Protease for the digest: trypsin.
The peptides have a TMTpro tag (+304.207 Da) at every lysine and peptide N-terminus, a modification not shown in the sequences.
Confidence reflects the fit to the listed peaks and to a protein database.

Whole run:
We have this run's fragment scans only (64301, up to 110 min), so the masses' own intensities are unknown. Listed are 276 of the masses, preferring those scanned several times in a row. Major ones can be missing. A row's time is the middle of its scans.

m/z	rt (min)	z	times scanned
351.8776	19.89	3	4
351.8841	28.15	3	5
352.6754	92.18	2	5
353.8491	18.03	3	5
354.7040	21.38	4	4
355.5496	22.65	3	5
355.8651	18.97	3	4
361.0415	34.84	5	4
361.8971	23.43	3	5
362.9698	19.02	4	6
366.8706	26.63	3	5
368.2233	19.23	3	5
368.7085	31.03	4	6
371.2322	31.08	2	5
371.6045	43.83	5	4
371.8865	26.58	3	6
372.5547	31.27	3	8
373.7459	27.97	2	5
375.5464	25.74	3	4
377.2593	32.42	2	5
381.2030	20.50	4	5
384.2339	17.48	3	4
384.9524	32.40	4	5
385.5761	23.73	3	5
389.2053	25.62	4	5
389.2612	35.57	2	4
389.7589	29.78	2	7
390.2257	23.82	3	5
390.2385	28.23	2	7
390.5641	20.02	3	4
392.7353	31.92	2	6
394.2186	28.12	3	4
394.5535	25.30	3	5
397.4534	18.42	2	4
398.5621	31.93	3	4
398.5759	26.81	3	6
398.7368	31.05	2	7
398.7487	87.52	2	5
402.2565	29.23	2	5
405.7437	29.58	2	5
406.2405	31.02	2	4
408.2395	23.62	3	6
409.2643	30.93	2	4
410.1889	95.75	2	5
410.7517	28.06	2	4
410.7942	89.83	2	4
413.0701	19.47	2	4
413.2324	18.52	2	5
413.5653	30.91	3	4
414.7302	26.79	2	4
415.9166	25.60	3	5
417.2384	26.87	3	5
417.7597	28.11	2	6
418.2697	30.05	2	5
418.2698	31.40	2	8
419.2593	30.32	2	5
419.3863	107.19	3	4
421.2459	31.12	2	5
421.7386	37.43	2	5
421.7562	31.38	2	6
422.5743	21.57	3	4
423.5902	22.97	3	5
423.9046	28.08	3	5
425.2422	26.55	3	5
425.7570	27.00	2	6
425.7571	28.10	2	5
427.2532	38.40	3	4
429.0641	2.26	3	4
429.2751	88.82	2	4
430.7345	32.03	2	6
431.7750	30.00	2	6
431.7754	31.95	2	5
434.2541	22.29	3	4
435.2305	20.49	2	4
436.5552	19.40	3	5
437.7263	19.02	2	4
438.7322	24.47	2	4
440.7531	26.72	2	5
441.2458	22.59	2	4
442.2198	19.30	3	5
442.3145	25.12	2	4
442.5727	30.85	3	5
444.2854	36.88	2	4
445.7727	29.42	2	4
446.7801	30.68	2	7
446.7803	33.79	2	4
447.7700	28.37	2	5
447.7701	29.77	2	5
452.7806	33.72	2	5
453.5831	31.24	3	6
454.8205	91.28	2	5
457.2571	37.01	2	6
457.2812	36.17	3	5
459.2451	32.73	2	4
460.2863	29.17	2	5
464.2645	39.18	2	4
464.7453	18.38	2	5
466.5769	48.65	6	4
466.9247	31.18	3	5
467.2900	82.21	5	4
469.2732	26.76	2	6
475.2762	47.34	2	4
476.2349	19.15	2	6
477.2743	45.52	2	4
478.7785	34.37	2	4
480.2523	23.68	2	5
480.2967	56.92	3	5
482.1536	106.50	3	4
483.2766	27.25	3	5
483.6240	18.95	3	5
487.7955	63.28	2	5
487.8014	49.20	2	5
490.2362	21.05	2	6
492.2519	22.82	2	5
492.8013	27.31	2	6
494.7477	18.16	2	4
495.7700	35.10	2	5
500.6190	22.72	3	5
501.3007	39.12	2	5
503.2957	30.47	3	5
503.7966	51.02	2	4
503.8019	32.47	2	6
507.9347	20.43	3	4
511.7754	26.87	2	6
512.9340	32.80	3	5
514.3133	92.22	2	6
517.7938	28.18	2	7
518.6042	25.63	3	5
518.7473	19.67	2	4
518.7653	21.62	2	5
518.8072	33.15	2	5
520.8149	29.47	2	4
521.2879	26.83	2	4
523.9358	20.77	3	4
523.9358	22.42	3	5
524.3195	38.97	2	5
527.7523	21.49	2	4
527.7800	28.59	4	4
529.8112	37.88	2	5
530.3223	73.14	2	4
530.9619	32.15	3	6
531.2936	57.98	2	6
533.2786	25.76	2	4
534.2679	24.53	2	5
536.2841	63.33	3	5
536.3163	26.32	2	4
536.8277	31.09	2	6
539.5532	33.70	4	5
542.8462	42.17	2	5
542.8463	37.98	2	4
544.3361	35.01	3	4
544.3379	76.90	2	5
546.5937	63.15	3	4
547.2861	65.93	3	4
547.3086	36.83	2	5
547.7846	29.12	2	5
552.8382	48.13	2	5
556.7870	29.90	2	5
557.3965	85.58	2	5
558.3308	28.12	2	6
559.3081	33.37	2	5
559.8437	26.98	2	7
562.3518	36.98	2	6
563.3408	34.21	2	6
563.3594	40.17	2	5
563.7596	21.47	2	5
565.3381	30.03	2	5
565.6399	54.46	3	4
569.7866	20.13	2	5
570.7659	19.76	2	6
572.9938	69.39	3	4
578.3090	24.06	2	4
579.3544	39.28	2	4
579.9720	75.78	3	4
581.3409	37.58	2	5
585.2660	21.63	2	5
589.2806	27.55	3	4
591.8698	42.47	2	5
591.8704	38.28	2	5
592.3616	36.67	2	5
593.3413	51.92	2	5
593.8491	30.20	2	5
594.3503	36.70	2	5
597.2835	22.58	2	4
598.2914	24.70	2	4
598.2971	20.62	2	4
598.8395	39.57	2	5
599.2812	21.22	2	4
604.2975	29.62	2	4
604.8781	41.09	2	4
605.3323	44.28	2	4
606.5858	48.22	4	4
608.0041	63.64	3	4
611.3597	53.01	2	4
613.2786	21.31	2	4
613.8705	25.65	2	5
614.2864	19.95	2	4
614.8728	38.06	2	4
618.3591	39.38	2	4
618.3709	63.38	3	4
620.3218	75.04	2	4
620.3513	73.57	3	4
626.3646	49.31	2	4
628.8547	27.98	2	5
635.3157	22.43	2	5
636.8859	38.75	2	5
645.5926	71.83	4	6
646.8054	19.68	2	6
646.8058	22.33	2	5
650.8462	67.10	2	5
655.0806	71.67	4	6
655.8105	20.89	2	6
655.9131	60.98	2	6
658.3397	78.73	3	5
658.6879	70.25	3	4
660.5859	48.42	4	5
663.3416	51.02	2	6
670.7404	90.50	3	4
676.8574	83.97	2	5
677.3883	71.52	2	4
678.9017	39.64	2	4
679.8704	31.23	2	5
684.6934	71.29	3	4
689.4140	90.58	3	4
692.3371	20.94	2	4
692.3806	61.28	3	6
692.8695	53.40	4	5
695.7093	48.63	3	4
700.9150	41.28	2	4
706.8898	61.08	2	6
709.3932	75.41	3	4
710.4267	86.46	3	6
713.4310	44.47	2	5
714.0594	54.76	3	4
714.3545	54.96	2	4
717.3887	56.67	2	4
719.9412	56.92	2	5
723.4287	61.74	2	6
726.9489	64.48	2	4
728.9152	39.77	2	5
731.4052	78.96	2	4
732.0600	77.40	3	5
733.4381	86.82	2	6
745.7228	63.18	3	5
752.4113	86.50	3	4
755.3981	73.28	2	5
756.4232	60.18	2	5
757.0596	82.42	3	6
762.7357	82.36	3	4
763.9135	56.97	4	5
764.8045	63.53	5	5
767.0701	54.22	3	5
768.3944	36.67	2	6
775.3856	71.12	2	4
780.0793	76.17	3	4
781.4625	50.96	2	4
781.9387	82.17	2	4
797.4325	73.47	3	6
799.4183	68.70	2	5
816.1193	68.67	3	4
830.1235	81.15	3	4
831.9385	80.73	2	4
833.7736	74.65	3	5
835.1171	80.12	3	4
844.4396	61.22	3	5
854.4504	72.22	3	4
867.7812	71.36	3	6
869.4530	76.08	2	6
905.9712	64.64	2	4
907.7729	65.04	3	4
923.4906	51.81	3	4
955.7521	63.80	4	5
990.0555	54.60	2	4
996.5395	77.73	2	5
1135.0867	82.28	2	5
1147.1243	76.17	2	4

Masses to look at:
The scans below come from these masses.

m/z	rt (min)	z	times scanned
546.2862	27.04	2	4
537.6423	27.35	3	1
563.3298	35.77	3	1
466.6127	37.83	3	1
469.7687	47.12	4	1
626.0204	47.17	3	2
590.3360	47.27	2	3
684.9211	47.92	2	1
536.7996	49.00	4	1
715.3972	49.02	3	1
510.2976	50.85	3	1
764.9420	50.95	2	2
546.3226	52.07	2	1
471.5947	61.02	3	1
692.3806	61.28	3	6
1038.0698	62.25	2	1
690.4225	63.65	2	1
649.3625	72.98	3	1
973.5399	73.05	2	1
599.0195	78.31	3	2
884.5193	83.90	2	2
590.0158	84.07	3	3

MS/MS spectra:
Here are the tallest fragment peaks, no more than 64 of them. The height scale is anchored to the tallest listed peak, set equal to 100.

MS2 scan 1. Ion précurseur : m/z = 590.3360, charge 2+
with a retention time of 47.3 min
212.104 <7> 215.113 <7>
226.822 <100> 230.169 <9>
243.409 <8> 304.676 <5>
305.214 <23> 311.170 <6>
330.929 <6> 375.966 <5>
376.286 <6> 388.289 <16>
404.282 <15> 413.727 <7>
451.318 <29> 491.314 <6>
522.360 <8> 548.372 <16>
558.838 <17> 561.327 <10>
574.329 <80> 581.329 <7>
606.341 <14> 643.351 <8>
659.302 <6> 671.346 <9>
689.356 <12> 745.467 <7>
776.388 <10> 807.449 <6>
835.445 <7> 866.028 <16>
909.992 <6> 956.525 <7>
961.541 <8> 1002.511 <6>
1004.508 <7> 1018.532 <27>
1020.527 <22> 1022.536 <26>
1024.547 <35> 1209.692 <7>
Suggested sequence: VSN[Deamidated]ASALGR
ID confidence: 99%
Fragment matches: 215.113 = y2-NH3; 305.214 = intact tag; 376.286 = a1; 404.282 = b1; 491.314 = b2; 574.329 = y6; 581.329 = precursor-H2O 2+; 606.341 = b3; 671.346 = y7-H2O; 689.356 = y7; 776.388 = y8; 807.449 = a6; 835.445 = b6

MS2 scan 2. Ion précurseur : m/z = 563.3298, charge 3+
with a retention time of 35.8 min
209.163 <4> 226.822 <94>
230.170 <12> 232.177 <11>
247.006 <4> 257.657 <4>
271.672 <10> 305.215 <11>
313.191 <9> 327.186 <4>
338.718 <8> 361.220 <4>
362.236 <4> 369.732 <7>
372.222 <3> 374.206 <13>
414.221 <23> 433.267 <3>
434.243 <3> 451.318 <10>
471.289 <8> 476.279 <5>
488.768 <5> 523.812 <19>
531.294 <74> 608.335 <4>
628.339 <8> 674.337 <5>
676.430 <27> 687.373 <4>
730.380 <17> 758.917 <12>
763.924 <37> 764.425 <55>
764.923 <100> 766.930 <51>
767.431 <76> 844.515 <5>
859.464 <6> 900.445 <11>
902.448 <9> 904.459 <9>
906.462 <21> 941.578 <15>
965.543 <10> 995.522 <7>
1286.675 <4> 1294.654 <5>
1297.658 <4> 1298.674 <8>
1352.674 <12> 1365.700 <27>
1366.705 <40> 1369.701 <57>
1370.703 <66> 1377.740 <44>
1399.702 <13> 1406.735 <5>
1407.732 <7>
Suggested sequence: GNDRPPAPAGK
ID confidence: 90%
Fragment matches: 305.215 = intact tag; 338.718 = y4 2+; 362.236 = b1; 374.206 = b4 2+; 414.221 = b5-NH3 2+; 451.318 = y1; 471.289 = y7 2+; 476.279 = b2; 676.430 = y4; 730.380 = b4-NH3; 844.515 = y6; 941.578 = y7; 995.522 = b7-NH3

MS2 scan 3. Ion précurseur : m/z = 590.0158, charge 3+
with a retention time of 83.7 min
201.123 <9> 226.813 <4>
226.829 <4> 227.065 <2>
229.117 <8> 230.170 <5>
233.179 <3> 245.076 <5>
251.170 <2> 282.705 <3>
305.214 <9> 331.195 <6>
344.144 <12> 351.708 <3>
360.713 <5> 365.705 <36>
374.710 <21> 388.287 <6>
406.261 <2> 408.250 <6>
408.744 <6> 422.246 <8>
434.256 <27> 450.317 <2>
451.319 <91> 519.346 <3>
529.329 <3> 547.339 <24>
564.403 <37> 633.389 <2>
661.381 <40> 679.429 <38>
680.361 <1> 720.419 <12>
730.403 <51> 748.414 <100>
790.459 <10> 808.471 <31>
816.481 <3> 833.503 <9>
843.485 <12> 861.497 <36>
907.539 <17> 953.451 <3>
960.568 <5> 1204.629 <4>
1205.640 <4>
Suggested sequence: ELNSIVEDLK
ID confidence: 99%
Fragment matches: 201.123 = int. SI; 227.065 = int. ED-H2O; 229.117 = int. VE; 245.076 = int. ED; 282.705 = y2 2+; 305.214 = intact tag; 344.144 = int. VED; 406.261 = a1; 434.256 = b1; 451.319 = y1; 519.346 = a2; 529.329 = b2-H2O; 547.339 = b2; 564.403 = y2; 633.389 = a3; 661.381 = b3; 679.429 = y3; 720.419 = a4; 730.403 = b4-H2O; 748.414 = b4; 790.459 = y4-H2O; 808.471 = y4; 833.503 = a5; 843.485 = b5-H2O; 861.497 = b5; 907.539 = y5; 960.568 = b6; 1204.629 = b8; 1205.640 = b8 iso1

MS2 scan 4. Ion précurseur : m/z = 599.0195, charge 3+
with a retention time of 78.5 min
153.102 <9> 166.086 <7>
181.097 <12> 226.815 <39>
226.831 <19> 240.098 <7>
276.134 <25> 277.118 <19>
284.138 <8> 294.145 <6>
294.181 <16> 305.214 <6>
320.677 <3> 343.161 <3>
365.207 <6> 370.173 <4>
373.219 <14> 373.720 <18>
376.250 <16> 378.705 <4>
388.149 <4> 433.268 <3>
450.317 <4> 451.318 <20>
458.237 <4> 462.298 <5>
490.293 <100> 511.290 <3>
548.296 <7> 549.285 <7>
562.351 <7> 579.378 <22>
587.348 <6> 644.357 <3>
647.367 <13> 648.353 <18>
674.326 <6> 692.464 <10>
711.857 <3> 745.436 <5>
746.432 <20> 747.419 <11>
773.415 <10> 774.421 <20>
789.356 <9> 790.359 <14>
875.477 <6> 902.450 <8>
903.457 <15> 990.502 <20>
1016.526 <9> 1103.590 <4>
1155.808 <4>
Suggested sequence: QDVVQ[Deamidated]DLIQK
ID confidence: 95%
Fragment matches: 305.214 = intact tag; 433.268 = b1; 451.318 = y1; 548.296 = b2; 562.351 = y2-NH3; 579.378 = y2; 647.367 = b3; 692.464 = y3; 746.432 = b4; 875.477 = b5; 990.502 = b6; 1103.590 = b7

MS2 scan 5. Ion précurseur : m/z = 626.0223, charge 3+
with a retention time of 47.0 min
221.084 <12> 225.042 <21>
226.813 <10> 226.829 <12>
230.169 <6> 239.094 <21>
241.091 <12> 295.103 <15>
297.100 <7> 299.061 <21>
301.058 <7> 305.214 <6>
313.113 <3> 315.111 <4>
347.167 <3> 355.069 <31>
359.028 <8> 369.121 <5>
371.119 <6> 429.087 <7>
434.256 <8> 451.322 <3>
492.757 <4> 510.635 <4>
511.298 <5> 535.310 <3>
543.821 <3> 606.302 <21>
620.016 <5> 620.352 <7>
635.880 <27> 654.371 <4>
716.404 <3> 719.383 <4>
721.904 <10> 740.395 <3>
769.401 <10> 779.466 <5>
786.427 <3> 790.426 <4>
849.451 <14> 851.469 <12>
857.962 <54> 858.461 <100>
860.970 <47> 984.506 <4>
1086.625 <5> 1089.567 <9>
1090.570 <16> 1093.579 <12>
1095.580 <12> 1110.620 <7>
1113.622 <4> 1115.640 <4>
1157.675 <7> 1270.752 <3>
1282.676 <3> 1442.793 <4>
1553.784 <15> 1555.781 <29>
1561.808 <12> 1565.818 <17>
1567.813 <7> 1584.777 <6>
Suggested sequence: EGDIAGHLKGDR
ID confidence: 99%
Fragment matches: 305.214 = intact tag; 347.167 = y3; 434.256 = b1; 492.757 = b7 2+; 535.310 = y7-NH3 2+; 543.821 = y7 2+; 606.302 = b3; 620.016 = precursor-H2O 3+; 620.352 = precursor-NH3 3+; 635.880 = y9 2+; 719.383 = b4; 721.904 = y11 2+; 779.466 = y4; 790.426 = b5; 851.469 = b11 2+; 984.506 = b7; 1086.625 = y7; 1157.675 = y8; 1270.752 = y9; 1442.793 = y11

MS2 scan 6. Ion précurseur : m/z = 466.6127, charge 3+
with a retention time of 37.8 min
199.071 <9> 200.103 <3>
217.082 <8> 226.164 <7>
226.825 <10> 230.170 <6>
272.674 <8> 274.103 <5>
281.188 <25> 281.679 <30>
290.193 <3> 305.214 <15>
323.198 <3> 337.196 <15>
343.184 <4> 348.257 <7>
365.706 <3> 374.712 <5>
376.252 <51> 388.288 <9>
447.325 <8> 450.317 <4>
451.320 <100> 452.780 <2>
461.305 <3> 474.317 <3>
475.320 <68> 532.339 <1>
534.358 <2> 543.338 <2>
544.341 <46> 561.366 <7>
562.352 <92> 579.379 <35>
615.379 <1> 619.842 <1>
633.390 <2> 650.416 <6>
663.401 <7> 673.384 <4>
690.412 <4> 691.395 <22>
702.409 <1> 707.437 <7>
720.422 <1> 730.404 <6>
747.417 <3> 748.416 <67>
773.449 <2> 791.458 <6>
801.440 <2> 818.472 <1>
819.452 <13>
Suggested sequence: AVSEGAQK
ID confidence: 99%
Fragment matches: 199.071 = int. SE-H2O; 200.103 = int. AQ; 217.082 = int. SE; 226.164 = y1 2+; 274.103 = int. SEG; 281.679 = y2-NH3 2+; 290.193 = y2 2+; 305.214 = intact tag; 348.257 = a1; 376.252 = b1; 447.325 = a2; 451.320 = y1; 475.320 = b2; 534.358 = a3; 544.341 = b3-H2O; 561.366 = y2-H2O; 562.352 = b3; 579.379 = y2; 633.390 = y3-NH3; 650.416 = y3; 663.401 = a4; 673.384 = b4-H2O; 690.412 = y4-NH3; 691.395 = b4; 707.437 = y4; 720.422 = a5; 730.404 = b5-H2O; 748.416 = b5; 791.458 = a6; 801.440 = b6-H2O; 818.472 = y5-H2O; 819.452 = b6

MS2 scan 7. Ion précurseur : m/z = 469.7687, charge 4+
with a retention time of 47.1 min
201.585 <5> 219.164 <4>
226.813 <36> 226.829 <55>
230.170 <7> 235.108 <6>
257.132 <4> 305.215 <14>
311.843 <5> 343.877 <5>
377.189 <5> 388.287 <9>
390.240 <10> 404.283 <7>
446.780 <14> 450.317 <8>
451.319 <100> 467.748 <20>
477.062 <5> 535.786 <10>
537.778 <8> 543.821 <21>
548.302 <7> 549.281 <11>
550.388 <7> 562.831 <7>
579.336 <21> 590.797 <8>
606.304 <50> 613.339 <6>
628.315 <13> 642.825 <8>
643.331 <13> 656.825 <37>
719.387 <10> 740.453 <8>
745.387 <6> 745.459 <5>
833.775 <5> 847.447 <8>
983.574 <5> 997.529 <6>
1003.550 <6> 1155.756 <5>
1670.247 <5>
Same neutral mass as scan 5, at another charge and at about the same time. Recurring here: scan 5's b3, b4 and y7 2+.
Suggested sequence: EGDIAGHLKGDR
ID confidence: 99%
Fragment matches: 305.215 = intact tag; 343.877 = y6 3+; 390.240 = y4 2+; 446.780 = y5 2+; 543.821 = y7 2+; 579.336 = y8 2+; 606.304 = b3; 719.387 = b4; 847.447 = b6

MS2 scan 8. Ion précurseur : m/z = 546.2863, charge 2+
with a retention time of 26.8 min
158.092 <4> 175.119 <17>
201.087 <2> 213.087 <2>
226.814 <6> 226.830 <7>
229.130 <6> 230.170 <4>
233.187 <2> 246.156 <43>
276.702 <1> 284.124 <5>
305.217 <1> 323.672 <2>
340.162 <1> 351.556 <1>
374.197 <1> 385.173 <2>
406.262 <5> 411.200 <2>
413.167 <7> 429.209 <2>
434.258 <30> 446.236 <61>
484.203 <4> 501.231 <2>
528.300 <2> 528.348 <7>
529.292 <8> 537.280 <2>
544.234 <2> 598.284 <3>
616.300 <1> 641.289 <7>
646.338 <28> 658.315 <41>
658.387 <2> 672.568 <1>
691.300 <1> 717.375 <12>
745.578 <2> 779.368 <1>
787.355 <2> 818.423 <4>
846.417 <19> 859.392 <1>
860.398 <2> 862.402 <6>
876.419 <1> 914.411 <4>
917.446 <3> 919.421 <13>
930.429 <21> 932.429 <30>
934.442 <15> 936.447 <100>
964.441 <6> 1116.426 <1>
Suggested sequence: EPDAEAR
ID confidence: 65%
Fragment matches: 158.092 = y1-NH3; 175.119 = y1; 201.087 = int. AE; 213.087 = int. PD; 229.130 = y2-NH3; 246.156 = y2; 284.124 = int. PDA; 406.262 = a1; 413.167 = int. PDAE; 429.209 = y4-NH3; 434.258 = b1; 446.236 = y4; 484.203 = int. PDAEA; 537.280 = precursor-H2O 2+; 544.234 = y5-NH3; 641.289 = y6-NH3; 646.338 = b3; 658.315 = y6; 717.375 = b4; 818.423 = a5; 846.417 = b5; 917.446 = b6

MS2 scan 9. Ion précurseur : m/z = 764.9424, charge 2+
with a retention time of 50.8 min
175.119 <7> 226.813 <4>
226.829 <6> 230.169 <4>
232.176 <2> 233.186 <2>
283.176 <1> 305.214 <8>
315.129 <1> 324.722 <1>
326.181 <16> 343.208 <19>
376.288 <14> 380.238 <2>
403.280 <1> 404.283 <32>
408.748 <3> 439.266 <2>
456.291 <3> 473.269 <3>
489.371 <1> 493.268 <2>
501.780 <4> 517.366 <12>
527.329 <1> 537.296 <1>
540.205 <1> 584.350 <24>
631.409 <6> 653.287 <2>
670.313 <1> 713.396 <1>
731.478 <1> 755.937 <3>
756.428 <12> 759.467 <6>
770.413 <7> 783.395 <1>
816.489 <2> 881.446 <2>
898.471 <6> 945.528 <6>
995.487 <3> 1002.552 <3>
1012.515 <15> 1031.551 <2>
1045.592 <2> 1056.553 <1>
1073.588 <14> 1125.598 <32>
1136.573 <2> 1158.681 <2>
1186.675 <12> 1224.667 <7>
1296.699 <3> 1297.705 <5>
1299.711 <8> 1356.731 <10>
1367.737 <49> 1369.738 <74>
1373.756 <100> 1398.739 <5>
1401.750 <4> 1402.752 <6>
Suggested sequence: VINQGEGAIPAR
ID confidence: 99%
Fragment matches: 175.119 = y1; 305.214 = intact tag; 315.129 = int. QGE; 326.181 = y3-NH3; 343.208 = y3; 376.288 = a1; 404.283 = b1; 439.266 = y4-NH3; 456.291 = y4; 489.371 = a2; 517.366 = b2; 527.329 = y5; 584.350 = y6; 631.409 = b3; 713.396 = y7; 755.937 = precursor-H2O 2+; 756.428 = precursor-NH3 2+; 759.467 = b4; 770.413 = y8; 816.489 = b5; 881.446 = y9-NH3; 898.471 = y9; 945.528 = b6; 995.487 = y10-NH3; 1002.552 = b7; 1012.515 = y10; 1045.592 = a8; 1056.553 = b8-NH3; 1073.588 = b8; 1125.598 = y11; 1158.681 = a9; 1186.675 = b9

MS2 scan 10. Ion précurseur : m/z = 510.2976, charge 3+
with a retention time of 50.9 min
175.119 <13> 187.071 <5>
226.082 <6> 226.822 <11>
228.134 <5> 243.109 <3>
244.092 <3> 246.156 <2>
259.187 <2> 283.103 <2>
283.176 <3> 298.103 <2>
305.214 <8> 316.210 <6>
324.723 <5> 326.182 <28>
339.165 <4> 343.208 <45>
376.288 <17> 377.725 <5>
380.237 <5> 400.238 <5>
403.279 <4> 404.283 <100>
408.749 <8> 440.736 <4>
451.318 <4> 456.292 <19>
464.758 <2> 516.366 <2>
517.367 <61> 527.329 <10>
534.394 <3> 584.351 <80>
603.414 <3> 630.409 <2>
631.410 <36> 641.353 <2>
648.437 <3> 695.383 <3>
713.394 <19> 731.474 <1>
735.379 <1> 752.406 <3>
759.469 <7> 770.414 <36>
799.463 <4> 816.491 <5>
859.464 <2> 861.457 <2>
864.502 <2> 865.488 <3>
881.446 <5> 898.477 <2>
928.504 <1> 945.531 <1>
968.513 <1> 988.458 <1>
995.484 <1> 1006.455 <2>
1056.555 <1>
The same neutral mass as scan 9, at another charge and at about the same time. Recurring here: that scan's y1, y3, y4, y5, y6, y7, y8 and y9.
Suggested sequence: VINQGEGAIPAR
ID confidence: 99%
Fragment matches: 175.119 = y1; 187.071 = int. GE; 226.082 = int. GEG-H2O; 228.134 = int. IN; 243.109 = int. NQ; 244.092 = int. GEG; 246.156 = y2; 305.214 = intact tag; 326.182 = y3-NH3; 343.208 = y3; 376.288 = a1; 404.283 = b1; 440.736 = y9-H2O 2+; 456.292 = y4; 517.367 = b2; 527.329 = y5; 584.351 = y6; 603.414 = a3; 631.410 = b3; 695.383 = y7-H2O; 713.394 = y7; 731.474 = a4; 752.406 = y8-H2O; 759.469 = b4; 770.414 = y8; 799.463 = b5-NH3; 816.491 = b5; 881.446 = y9-NH3; 898.477 = y9; 928.504 = b6-NH3; 945.531 = b6; 995.484 = y10-NH3; 1056.555 = b8-NH3

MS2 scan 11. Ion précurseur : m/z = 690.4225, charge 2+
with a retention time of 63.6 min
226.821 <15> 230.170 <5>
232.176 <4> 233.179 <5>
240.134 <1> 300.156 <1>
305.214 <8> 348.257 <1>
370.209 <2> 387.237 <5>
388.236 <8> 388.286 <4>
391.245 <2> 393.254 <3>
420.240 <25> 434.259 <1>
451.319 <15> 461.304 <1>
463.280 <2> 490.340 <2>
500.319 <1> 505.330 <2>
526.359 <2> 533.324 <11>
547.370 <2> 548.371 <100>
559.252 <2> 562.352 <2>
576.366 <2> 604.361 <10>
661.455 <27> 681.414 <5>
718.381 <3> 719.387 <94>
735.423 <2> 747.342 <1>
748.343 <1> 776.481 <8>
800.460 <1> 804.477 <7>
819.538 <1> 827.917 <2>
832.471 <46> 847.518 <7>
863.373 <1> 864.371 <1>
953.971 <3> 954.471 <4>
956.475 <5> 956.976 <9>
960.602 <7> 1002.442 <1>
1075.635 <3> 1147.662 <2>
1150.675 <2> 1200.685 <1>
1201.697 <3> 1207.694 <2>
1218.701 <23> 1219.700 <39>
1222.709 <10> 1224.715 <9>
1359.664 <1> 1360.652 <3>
Suggested sequence: DLADIPK
ID confidence: 50%
Could also be: DIADIPK (50%)
I/L variants: identical fragment masses.
Fragment matches, taking the likeliest candidate: 300.156 = int. LAD; 305.214 = intact tag; 420.240 = b1; 451.319 = y1; 505.330 = a2; 533.324 = b2; 548.371 = y2; 576.366 = a3; 604.361 = b3; 661.455 = y3; 681.414 = precursor-H2O 2+; 719.387 = b4; 776.481 = y4; 804.477 = a5; 832.471 = b5; 847.518 = y5; 960.602 = y6

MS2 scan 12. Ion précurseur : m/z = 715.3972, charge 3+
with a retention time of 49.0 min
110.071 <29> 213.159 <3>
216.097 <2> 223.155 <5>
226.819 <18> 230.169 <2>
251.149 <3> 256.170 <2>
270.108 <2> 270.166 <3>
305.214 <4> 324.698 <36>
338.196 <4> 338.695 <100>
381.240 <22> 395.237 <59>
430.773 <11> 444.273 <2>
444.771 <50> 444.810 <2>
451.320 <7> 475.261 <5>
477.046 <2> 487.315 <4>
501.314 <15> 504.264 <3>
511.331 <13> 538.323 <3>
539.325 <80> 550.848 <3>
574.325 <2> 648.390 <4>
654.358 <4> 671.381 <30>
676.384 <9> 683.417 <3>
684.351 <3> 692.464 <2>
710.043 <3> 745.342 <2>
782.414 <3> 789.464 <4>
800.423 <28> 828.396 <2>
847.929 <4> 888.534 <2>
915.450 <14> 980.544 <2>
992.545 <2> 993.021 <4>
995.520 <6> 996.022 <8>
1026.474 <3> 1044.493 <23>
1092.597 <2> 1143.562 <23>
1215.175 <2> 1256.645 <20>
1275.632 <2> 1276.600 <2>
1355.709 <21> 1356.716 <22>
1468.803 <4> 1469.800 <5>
Suggested sequence: PHHIVIVEDEPVTQAR
ID confidence: 99%
Fragment matches: 110.071 = imm(H); 213.159 = int. IV; 223.155 = int. HI-CO; 251.149 = int. HI; 270.166 = b2 2+; 305.214 = intact tag; 338.695 = b3 2+; 395.237 = b4 2+; 444.771 = b5 2+; 475.261 = y4; 501.314 = b6 2+; 511.331 = a2; 539.325 = b2; 550.848 = b7 2+; 574.325 = y5; 648.390 = a3; 654.358 = y6-NH3; 671.381 = y6; 676.384 = b3; 782.414 = y7-H2O; 789.464 = b4; 800.423 = y7; 888.534 = b5; 915.450 = y8; 1026.474 = y9-H2O; 1044.493 = y9; 1143.562 = y10; 1256.645 = y11; 1355.709 = y12; 1356.716 = y12 iso1; 1468.803 = y13; 1469.800 = y13 iso1

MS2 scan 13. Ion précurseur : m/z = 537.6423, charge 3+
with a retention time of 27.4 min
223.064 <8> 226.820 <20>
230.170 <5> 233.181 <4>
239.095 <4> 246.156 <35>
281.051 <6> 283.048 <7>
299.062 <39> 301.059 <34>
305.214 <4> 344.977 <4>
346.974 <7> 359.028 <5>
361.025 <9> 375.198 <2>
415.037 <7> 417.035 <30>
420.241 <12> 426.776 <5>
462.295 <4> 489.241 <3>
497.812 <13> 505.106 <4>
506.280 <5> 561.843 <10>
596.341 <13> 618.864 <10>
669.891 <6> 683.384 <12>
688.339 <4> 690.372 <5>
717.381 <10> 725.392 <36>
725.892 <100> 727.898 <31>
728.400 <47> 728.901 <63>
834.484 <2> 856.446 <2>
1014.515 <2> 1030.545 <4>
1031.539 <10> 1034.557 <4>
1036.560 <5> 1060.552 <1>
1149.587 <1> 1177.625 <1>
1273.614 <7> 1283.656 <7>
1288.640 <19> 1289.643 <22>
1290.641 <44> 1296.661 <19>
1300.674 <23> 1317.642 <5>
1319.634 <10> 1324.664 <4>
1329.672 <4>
Suggested sequence: DKAAQNEAR
ID confidence: 99%
Fragment matches: 246.156 = y2; 305.214 = intact tag; 375.198 = y3; 420.241 = b1; 426.776 = b2 2+; 462.295 = b3 2+; 489.241 = y4; 497.812 = b4 2+; 561.843 = b5 2+; 596.341 = y8 2+; 618.864 = b6 2+; 683.384 = b7 2+; 688.339 = y6

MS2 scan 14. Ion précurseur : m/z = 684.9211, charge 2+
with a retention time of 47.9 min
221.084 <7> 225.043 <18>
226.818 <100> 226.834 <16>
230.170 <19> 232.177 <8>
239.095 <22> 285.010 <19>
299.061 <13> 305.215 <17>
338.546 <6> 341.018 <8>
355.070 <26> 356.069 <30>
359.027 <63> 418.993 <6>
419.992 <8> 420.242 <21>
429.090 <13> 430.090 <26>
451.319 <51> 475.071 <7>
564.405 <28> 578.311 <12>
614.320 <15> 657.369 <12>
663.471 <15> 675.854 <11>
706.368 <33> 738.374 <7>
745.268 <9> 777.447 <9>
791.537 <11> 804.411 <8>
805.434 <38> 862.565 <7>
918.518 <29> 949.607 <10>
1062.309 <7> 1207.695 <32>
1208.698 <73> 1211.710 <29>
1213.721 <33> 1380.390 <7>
Suggested sequence: DSAQVIK
ID confidence: 99%
Fragment matches: 305.215 = intact tag; 420.242 = b1; 451.319 = y1; 564.405 = y2; 578.311 = b3; 663.471 = y3; 706.368 = b4; 791.537 = y4; 805.434 = b5; 862.565 = y5; 918.518 = b6; 949.607 = y6

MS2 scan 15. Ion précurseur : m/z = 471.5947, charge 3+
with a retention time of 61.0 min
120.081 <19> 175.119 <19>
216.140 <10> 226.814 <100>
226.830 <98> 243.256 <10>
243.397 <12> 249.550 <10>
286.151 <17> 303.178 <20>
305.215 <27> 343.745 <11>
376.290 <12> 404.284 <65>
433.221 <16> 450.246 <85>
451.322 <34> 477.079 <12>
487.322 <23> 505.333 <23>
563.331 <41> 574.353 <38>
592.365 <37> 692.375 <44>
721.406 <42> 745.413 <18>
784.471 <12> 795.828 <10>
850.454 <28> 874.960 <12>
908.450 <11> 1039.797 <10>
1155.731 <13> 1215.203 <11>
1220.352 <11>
Suggested sequence: VTSEELFQR
ID confidence: 99%
Fragment matches: 120.081 = imm(F); 175.119 = y1; 286.151 = y2-NH3; 303.178 = y2; 305.215 = intact tag; 376.290 = a1; 404.284 = b1; 433.221 = y3-NH3; 450.246 = y3; 487.322 = b2-H2O; 505.333 = b2; 563.331 = y4; 574.353 = b3-H2O; 592.365 = b3; 692.375 = y5; 721.406 = b4; 850.454 = b5; 908.450 = y7

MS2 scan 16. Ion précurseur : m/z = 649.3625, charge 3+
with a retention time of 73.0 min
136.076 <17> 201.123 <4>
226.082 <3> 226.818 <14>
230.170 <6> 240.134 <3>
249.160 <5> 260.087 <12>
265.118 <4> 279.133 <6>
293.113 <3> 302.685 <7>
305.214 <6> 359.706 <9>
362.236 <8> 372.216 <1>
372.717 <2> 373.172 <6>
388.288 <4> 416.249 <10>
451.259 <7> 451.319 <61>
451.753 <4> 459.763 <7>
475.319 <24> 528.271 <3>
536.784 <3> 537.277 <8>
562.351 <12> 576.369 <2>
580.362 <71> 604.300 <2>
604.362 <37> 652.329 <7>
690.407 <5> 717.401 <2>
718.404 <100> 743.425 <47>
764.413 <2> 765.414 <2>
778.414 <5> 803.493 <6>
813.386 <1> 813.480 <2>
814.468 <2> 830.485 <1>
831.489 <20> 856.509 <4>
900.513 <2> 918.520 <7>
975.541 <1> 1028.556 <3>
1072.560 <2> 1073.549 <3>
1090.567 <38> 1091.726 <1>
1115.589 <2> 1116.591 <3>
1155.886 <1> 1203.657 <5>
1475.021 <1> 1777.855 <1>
Suggested sequence: GLENLSGDLYEK
ID confidence: 99%
Fragment matches: 136.076 = imm(Y); 201.123 = int. LS; 260.087 = int. SGD; 265.118 = int. YE-CO; 293.113 = int. YE; 305.214 = intact tag; 362.236 = b1; 372.216 = y3 2+; 373.172 = int. LSGD; 451.319 = y1; 475.319 = b2; 562.351 = y2-H2O; 576.369 = a3; 580.362 = y2; 604.362 = b3; 690.407 = a4; 718.404 = b4; 743.425 = y3; 803.493 = a5; 813.480 = b5-H2O; 814.468 = b5-NH3; 831.489 = b5; 856.509 = y4; 900.513 = b6-H2O; 918.520 = b6; 975.541 = b7; 1028.556 = y6; 1072.560 = b8-H2O; 1073.549 = b8-NH3; 1090.567 = b8; 1115.589 = y7; 1116.591 = y7 iso1; 1203.657 = b9

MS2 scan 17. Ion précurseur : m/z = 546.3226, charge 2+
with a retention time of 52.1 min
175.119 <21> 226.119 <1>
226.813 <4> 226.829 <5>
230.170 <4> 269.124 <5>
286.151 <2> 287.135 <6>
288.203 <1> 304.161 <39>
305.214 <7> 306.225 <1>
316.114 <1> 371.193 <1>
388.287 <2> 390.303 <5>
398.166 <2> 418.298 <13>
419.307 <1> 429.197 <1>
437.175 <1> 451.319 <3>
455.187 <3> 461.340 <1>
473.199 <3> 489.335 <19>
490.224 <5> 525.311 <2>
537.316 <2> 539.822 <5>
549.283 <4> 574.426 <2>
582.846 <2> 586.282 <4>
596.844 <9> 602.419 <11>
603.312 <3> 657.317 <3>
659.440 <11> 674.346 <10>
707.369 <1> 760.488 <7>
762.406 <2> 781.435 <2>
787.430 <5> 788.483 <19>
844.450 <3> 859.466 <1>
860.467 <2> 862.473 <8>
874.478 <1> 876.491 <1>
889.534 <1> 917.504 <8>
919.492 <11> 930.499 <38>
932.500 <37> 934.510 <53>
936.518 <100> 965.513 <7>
Suggested sequence: LALGEER
ID confidence: 85%
Could also be: LAIGEER (5%)
I/L variants: identical fragment masses.
Fragment matches, taking the likeliest candidate: 175.119 = y1; 286.151 = y2-H2O; 287.135 = y2-NH3; 304.161 = y2; 305.214 = intact tag; 316.114 = int. GEE; 371.193 = int. ALGE; 390.303 = a1; 418.298 = b1; 429.197 = int. LGEE; 461.340 = a2; 473.199 = y4-NH3; 489.335 = b2; 490.224 = y4; 537.316 = precursor-H2O 2+; 574.426 = a3; 586.282 = y5-NH3; 602.419 = b3; 603.312 = y5; 657.317 = y6-NH3; 659.440 = b4; 674.346 = y6; 760.488 = a5; 788.483 = b5

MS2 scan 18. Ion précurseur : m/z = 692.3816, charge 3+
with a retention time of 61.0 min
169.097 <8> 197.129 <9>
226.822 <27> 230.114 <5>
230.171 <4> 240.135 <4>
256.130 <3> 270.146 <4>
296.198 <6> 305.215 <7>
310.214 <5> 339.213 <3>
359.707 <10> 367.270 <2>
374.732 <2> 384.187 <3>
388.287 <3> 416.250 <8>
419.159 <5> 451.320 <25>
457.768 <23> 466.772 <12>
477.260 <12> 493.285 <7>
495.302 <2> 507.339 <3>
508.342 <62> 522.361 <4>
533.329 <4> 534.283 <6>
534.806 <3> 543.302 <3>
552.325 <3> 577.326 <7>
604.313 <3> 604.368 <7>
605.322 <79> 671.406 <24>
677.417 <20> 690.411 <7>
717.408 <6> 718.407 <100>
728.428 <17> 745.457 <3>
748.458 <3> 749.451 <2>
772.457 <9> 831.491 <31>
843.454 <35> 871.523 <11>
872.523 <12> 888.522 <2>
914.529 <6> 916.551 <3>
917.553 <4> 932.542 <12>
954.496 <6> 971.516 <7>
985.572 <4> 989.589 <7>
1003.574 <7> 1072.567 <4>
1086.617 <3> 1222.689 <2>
Suggested sequence: GDGAILTATQN[Deamidated]GYGK
ID confidence: 99%
Fragment matches: 230.114 = int. TQ; 305.215 = intact tag; 451.320 = y1; 477.260 = b2; 508.342 = y2; 534.283 = b3; 577.326 = a4; 605.322 = b4; 671.406 = y3; 690.411 = a5; 718.407 = b5; 728.428 = y4; 831.491 = b6; 843.454 = y5; 914.529 = b7-H2O; 932.542 = b7; 954.496 = y6-NH3; 971.516 = y6; 985.572 = b8-H2O; 1003.574 = b8; 1072.567 = y7; 1086.617 = b9-H2O

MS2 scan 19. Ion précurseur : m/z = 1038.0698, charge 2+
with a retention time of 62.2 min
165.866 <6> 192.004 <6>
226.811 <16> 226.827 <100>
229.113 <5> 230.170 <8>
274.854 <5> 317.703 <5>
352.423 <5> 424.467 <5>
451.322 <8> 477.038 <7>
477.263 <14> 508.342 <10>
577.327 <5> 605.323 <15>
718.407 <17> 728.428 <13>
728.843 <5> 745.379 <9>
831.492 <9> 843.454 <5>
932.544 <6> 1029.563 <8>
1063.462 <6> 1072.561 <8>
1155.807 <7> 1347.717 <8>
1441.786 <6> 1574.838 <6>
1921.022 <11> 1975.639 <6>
Same neutral mass as scan 18, in a different charge state. Recurring here: that scan's b5, b6, b7, y1, y2, y4, y5 and y7.
Suggested sequence: GDGAILTATQN[Deamidated]GYGK
ID confidence: 99%
Fragment matches: 451.322 = y1; 477.263 = b2; 508.342 = y2; 577.327 = a4; 605.323 = b4; 718.407 = b5; 728.428 = y4; 831.492 = b6; 843.454 = y5; 932.544 = b7; 1029.563 = precursor-NH3 2+; 1072.561 = y7; 1347.717 = b11

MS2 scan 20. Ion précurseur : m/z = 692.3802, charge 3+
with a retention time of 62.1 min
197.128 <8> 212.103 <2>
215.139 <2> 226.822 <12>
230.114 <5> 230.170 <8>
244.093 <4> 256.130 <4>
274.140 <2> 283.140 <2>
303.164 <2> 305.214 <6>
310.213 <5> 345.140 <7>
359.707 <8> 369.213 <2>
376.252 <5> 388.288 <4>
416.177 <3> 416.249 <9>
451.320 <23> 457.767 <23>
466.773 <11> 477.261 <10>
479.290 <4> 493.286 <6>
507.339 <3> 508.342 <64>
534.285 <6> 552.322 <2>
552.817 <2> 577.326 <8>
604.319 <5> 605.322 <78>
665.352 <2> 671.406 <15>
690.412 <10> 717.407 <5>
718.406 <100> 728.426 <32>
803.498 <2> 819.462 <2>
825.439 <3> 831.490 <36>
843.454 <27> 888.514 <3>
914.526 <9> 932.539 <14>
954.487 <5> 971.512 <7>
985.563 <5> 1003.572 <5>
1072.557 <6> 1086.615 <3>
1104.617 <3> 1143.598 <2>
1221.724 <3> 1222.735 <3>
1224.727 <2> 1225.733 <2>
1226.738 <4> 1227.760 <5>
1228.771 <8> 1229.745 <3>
Same precursor as scan 18. The peaks in common include that scan's b8, y1, y2, y3, y4, y5, y6 and y7.
Suggested sequence: GDGAILTATQN[Deamidated]GYGK
ID confidence: 99%
Fragment matches: 197.128 = int. LT-H2O; 212.103 = int. TQ-H2O; 215.139 = int. LT; 230.114 = int. TQ; 244.093 = int. QN[Deamidated]; 256.130 = int. TAT-H2O; 274.140 = int. TAT; 305.214 = intact tag; 345.140 = int. TQN[Deamidated]; 416.177 = int. ATQN[Deamidated]; 451.320 = y1; 477.261 = b2; 508.342 = y2; 534.285 = b3; 577.326 = a4; 605.322 = b4; 671.406 = y3; 690.412 = a5; 718.406 = b5; 728.426 = y4; 803.498 = a6; 831.490 = b6; 843.454 = y5; 914.526 = b7-H2O; 932.539 = b7; 954.487 = y6-NH3; 971.512 = y6; 985.563 = b8-H2O; 1003.572 = b8; 1072.557 = y7; 1086.615 = b9-H2O; 1104.617 = b9; 1143.598 = y8

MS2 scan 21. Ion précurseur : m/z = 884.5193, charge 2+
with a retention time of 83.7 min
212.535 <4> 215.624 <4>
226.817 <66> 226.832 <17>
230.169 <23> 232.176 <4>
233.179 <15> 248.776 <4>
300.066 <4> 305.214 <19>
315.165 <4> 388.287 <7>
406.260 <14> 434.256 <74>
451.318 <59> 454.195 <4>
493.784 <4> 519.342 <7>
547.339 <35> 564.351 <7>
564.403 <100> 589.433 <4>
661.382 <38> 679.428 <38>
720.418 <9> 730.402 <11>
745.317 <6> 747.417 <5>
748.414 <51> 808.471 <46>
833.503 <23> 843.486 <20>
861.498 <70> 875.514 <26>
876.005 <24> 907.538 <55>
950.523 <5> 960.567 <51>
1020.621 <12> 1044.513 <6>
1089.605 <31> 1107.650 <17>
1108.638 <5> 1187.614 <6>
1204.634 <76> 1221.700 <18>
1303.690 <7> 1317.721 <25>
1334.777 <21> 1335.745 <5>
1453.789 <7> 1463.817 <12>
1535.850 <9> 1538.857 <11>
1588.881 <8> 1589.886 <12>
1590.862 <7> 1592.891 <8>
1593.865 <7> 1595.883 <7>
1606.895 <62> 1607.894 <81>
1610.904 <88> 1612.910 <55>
The same neutral mass as scan 3, in a different charge state and at about the same time. The peaks in common include scan 3's b5, b6, b8, y1, y2, y3, y4 and y5.
Suggested sequence: ELNSIVEDLK
ID confidence: 99%
Fragment matches: 305.214 = intact tag; 315.165 = int. LNS; 406.260 = a1; 434.256 = b1; 451.318 = y1; 519.342 = a2; 547.339 = b2; 564.403 = y2; 661.382 = b3; 679.428 = y3; 720.418 = a4; 730.402 = b4-H2O; 748.414 = b4; 808.471 = y4; 833.503 = a5; 843.486 = b5-H2O; 861.498 = b5; 875.514 = precursor-H2O 2+; 876.005 = precursor-NH3 2+; 907.538 = y5; 960.567 = b6; 1020.621 = y6; 1089.605 = b7; 1107.650 = y7; 1187.614 = b8-NH3; 1204.634 = b8; 1221.700 = y8; 1317.721 = b9; 1334.777 = y9

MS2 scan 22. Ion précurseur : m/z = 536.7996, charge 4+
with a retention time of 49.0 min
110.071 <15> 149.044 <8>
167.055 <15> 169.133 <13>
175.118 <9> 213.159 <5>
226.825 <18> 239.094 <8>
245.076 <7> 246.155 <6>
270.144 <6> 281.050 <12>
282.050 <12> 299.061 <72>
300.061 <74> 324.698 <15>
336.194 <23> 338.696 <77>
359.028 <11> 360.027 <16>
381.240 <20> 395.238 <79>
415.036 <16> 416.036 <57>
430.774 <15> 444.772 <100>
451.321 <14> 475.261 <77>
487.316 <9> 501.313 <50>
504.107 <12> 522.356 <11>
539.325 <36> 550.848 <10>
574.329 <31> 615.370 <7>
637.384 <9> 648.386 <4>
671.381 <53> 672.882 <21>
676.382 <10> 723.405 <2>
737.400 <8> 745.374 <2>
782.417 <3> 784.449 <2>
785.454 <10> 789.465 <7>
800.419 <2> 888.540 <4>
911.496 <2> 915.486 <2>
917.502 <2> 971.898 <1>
Same neutral mass as scan 12, in a different charge state and at about the same time. Shared peaks include scan 12's b5, b5 2+, b6 2+, b7 2+, y4, y5, y6 and y7.
Suggested sequence: PHHIVIVEDEPVTQAR
ID confidence: 99%
Fragment matches: 110.071 = imm(H); 175.118 = y1; 213.159 = int. IV; 245.076 = int. ED; 246.155 = y2; 336.194 = y6 2+; 338.696 = b3 2+; 395.238 = b4 2+; 444.772 = b5 2+; 475.261 = y4; 501.313 = b6 2+; 539.325 = b2; 550.848 = b7 2+; 574.329 = y5; 615.370 = b8 2+; 648.386 = a3; 671.381 = y6; 672.882 = b9 2+; 676.382 = b3; 737.400 = b10 2+; 782.417 = y7-H2O; 789.465 = b4; 800.419 = y7; 888.540 = b5

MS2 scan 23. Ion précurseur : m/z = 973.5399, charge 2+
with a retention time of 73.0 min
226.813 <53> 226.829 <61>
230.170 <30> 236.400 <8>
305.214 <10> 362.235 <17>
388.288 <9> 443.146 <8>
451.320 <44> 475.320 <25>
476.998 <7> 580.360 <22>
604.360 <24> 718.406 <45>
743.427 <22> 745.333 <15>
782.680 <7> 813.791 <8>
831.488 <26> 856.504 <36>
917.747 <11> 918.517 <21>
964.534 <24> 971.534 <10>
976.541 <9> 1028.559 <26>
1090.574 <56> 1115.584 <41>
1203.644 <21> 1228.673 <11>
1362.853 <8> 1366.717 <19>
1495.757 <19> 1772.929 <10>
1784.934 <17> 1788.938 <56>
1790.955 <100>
Same neutral mass as scan 16, in a different charge state and at about the same time. The peaks in common include that scan's b8, b9, y1, y2, y3, y4, y6 and y7.
Suggested sequence: GLENLSGDLYEK
ID confidence: 99%
Fragment matches: 305.214 = intact tag; 362.235 = b1; 451.320 = y1; 475.320 = b2; 580.360 = y2; 604.360 = b3; 718.406 = b4; 743.427 = y3; 831.488 = b5; 856.504 = y4; 918.517 = b6; 964.534 = precursor-H2O 2+; 971.534 = y5; 1028.559 = y6; 1090.574 = b8; 1115.584 = y7; 1203.644 = b9; 1228.673 = y8; 1366.717 = b10; 1495.757 = b11

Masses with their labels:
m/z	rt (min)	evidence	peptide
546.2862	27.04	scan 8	EPDAEAR (uncertain)
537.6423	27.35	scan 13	DKAAQNEAR
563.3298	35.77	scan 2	GNDRPPAPAGK
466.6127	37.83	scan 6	AVSEGAQK
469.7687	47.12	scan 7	EGDIAGHLKGDR
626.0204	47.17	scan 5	EGDIAGHLKGDR
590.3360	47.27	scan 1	VSN[Deamidated]ASALGR
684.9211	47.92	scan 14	DSAQVIK
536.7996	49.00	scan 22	PHHIVIVEDEPVTQAR
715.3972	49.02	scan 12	PHHIVIVEDEPVTQAR
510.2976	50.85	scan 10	VINQGEGAIPAR
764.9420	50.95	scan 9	VINQGEGAIPAR
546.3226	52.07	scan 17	LALGEER
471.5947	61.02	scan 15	VTSEELFQR
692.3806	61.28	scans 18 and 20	GDGAILTATQN[Deamidated]GYGK
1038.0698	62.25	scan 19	GDGAILTATQN[Deamidated]GYGK
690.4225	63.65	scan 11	DLADIPK (I or L uncertain)
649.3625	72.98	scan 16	GLENLSGDLYEK
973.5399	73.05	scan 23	GLENLSGDLYEK
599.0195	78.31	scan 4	QDVVQ[Deamidated]DLIQK
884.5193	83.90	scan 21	ELNSIVEDLK
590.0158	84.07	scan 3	ELNSIVEDLK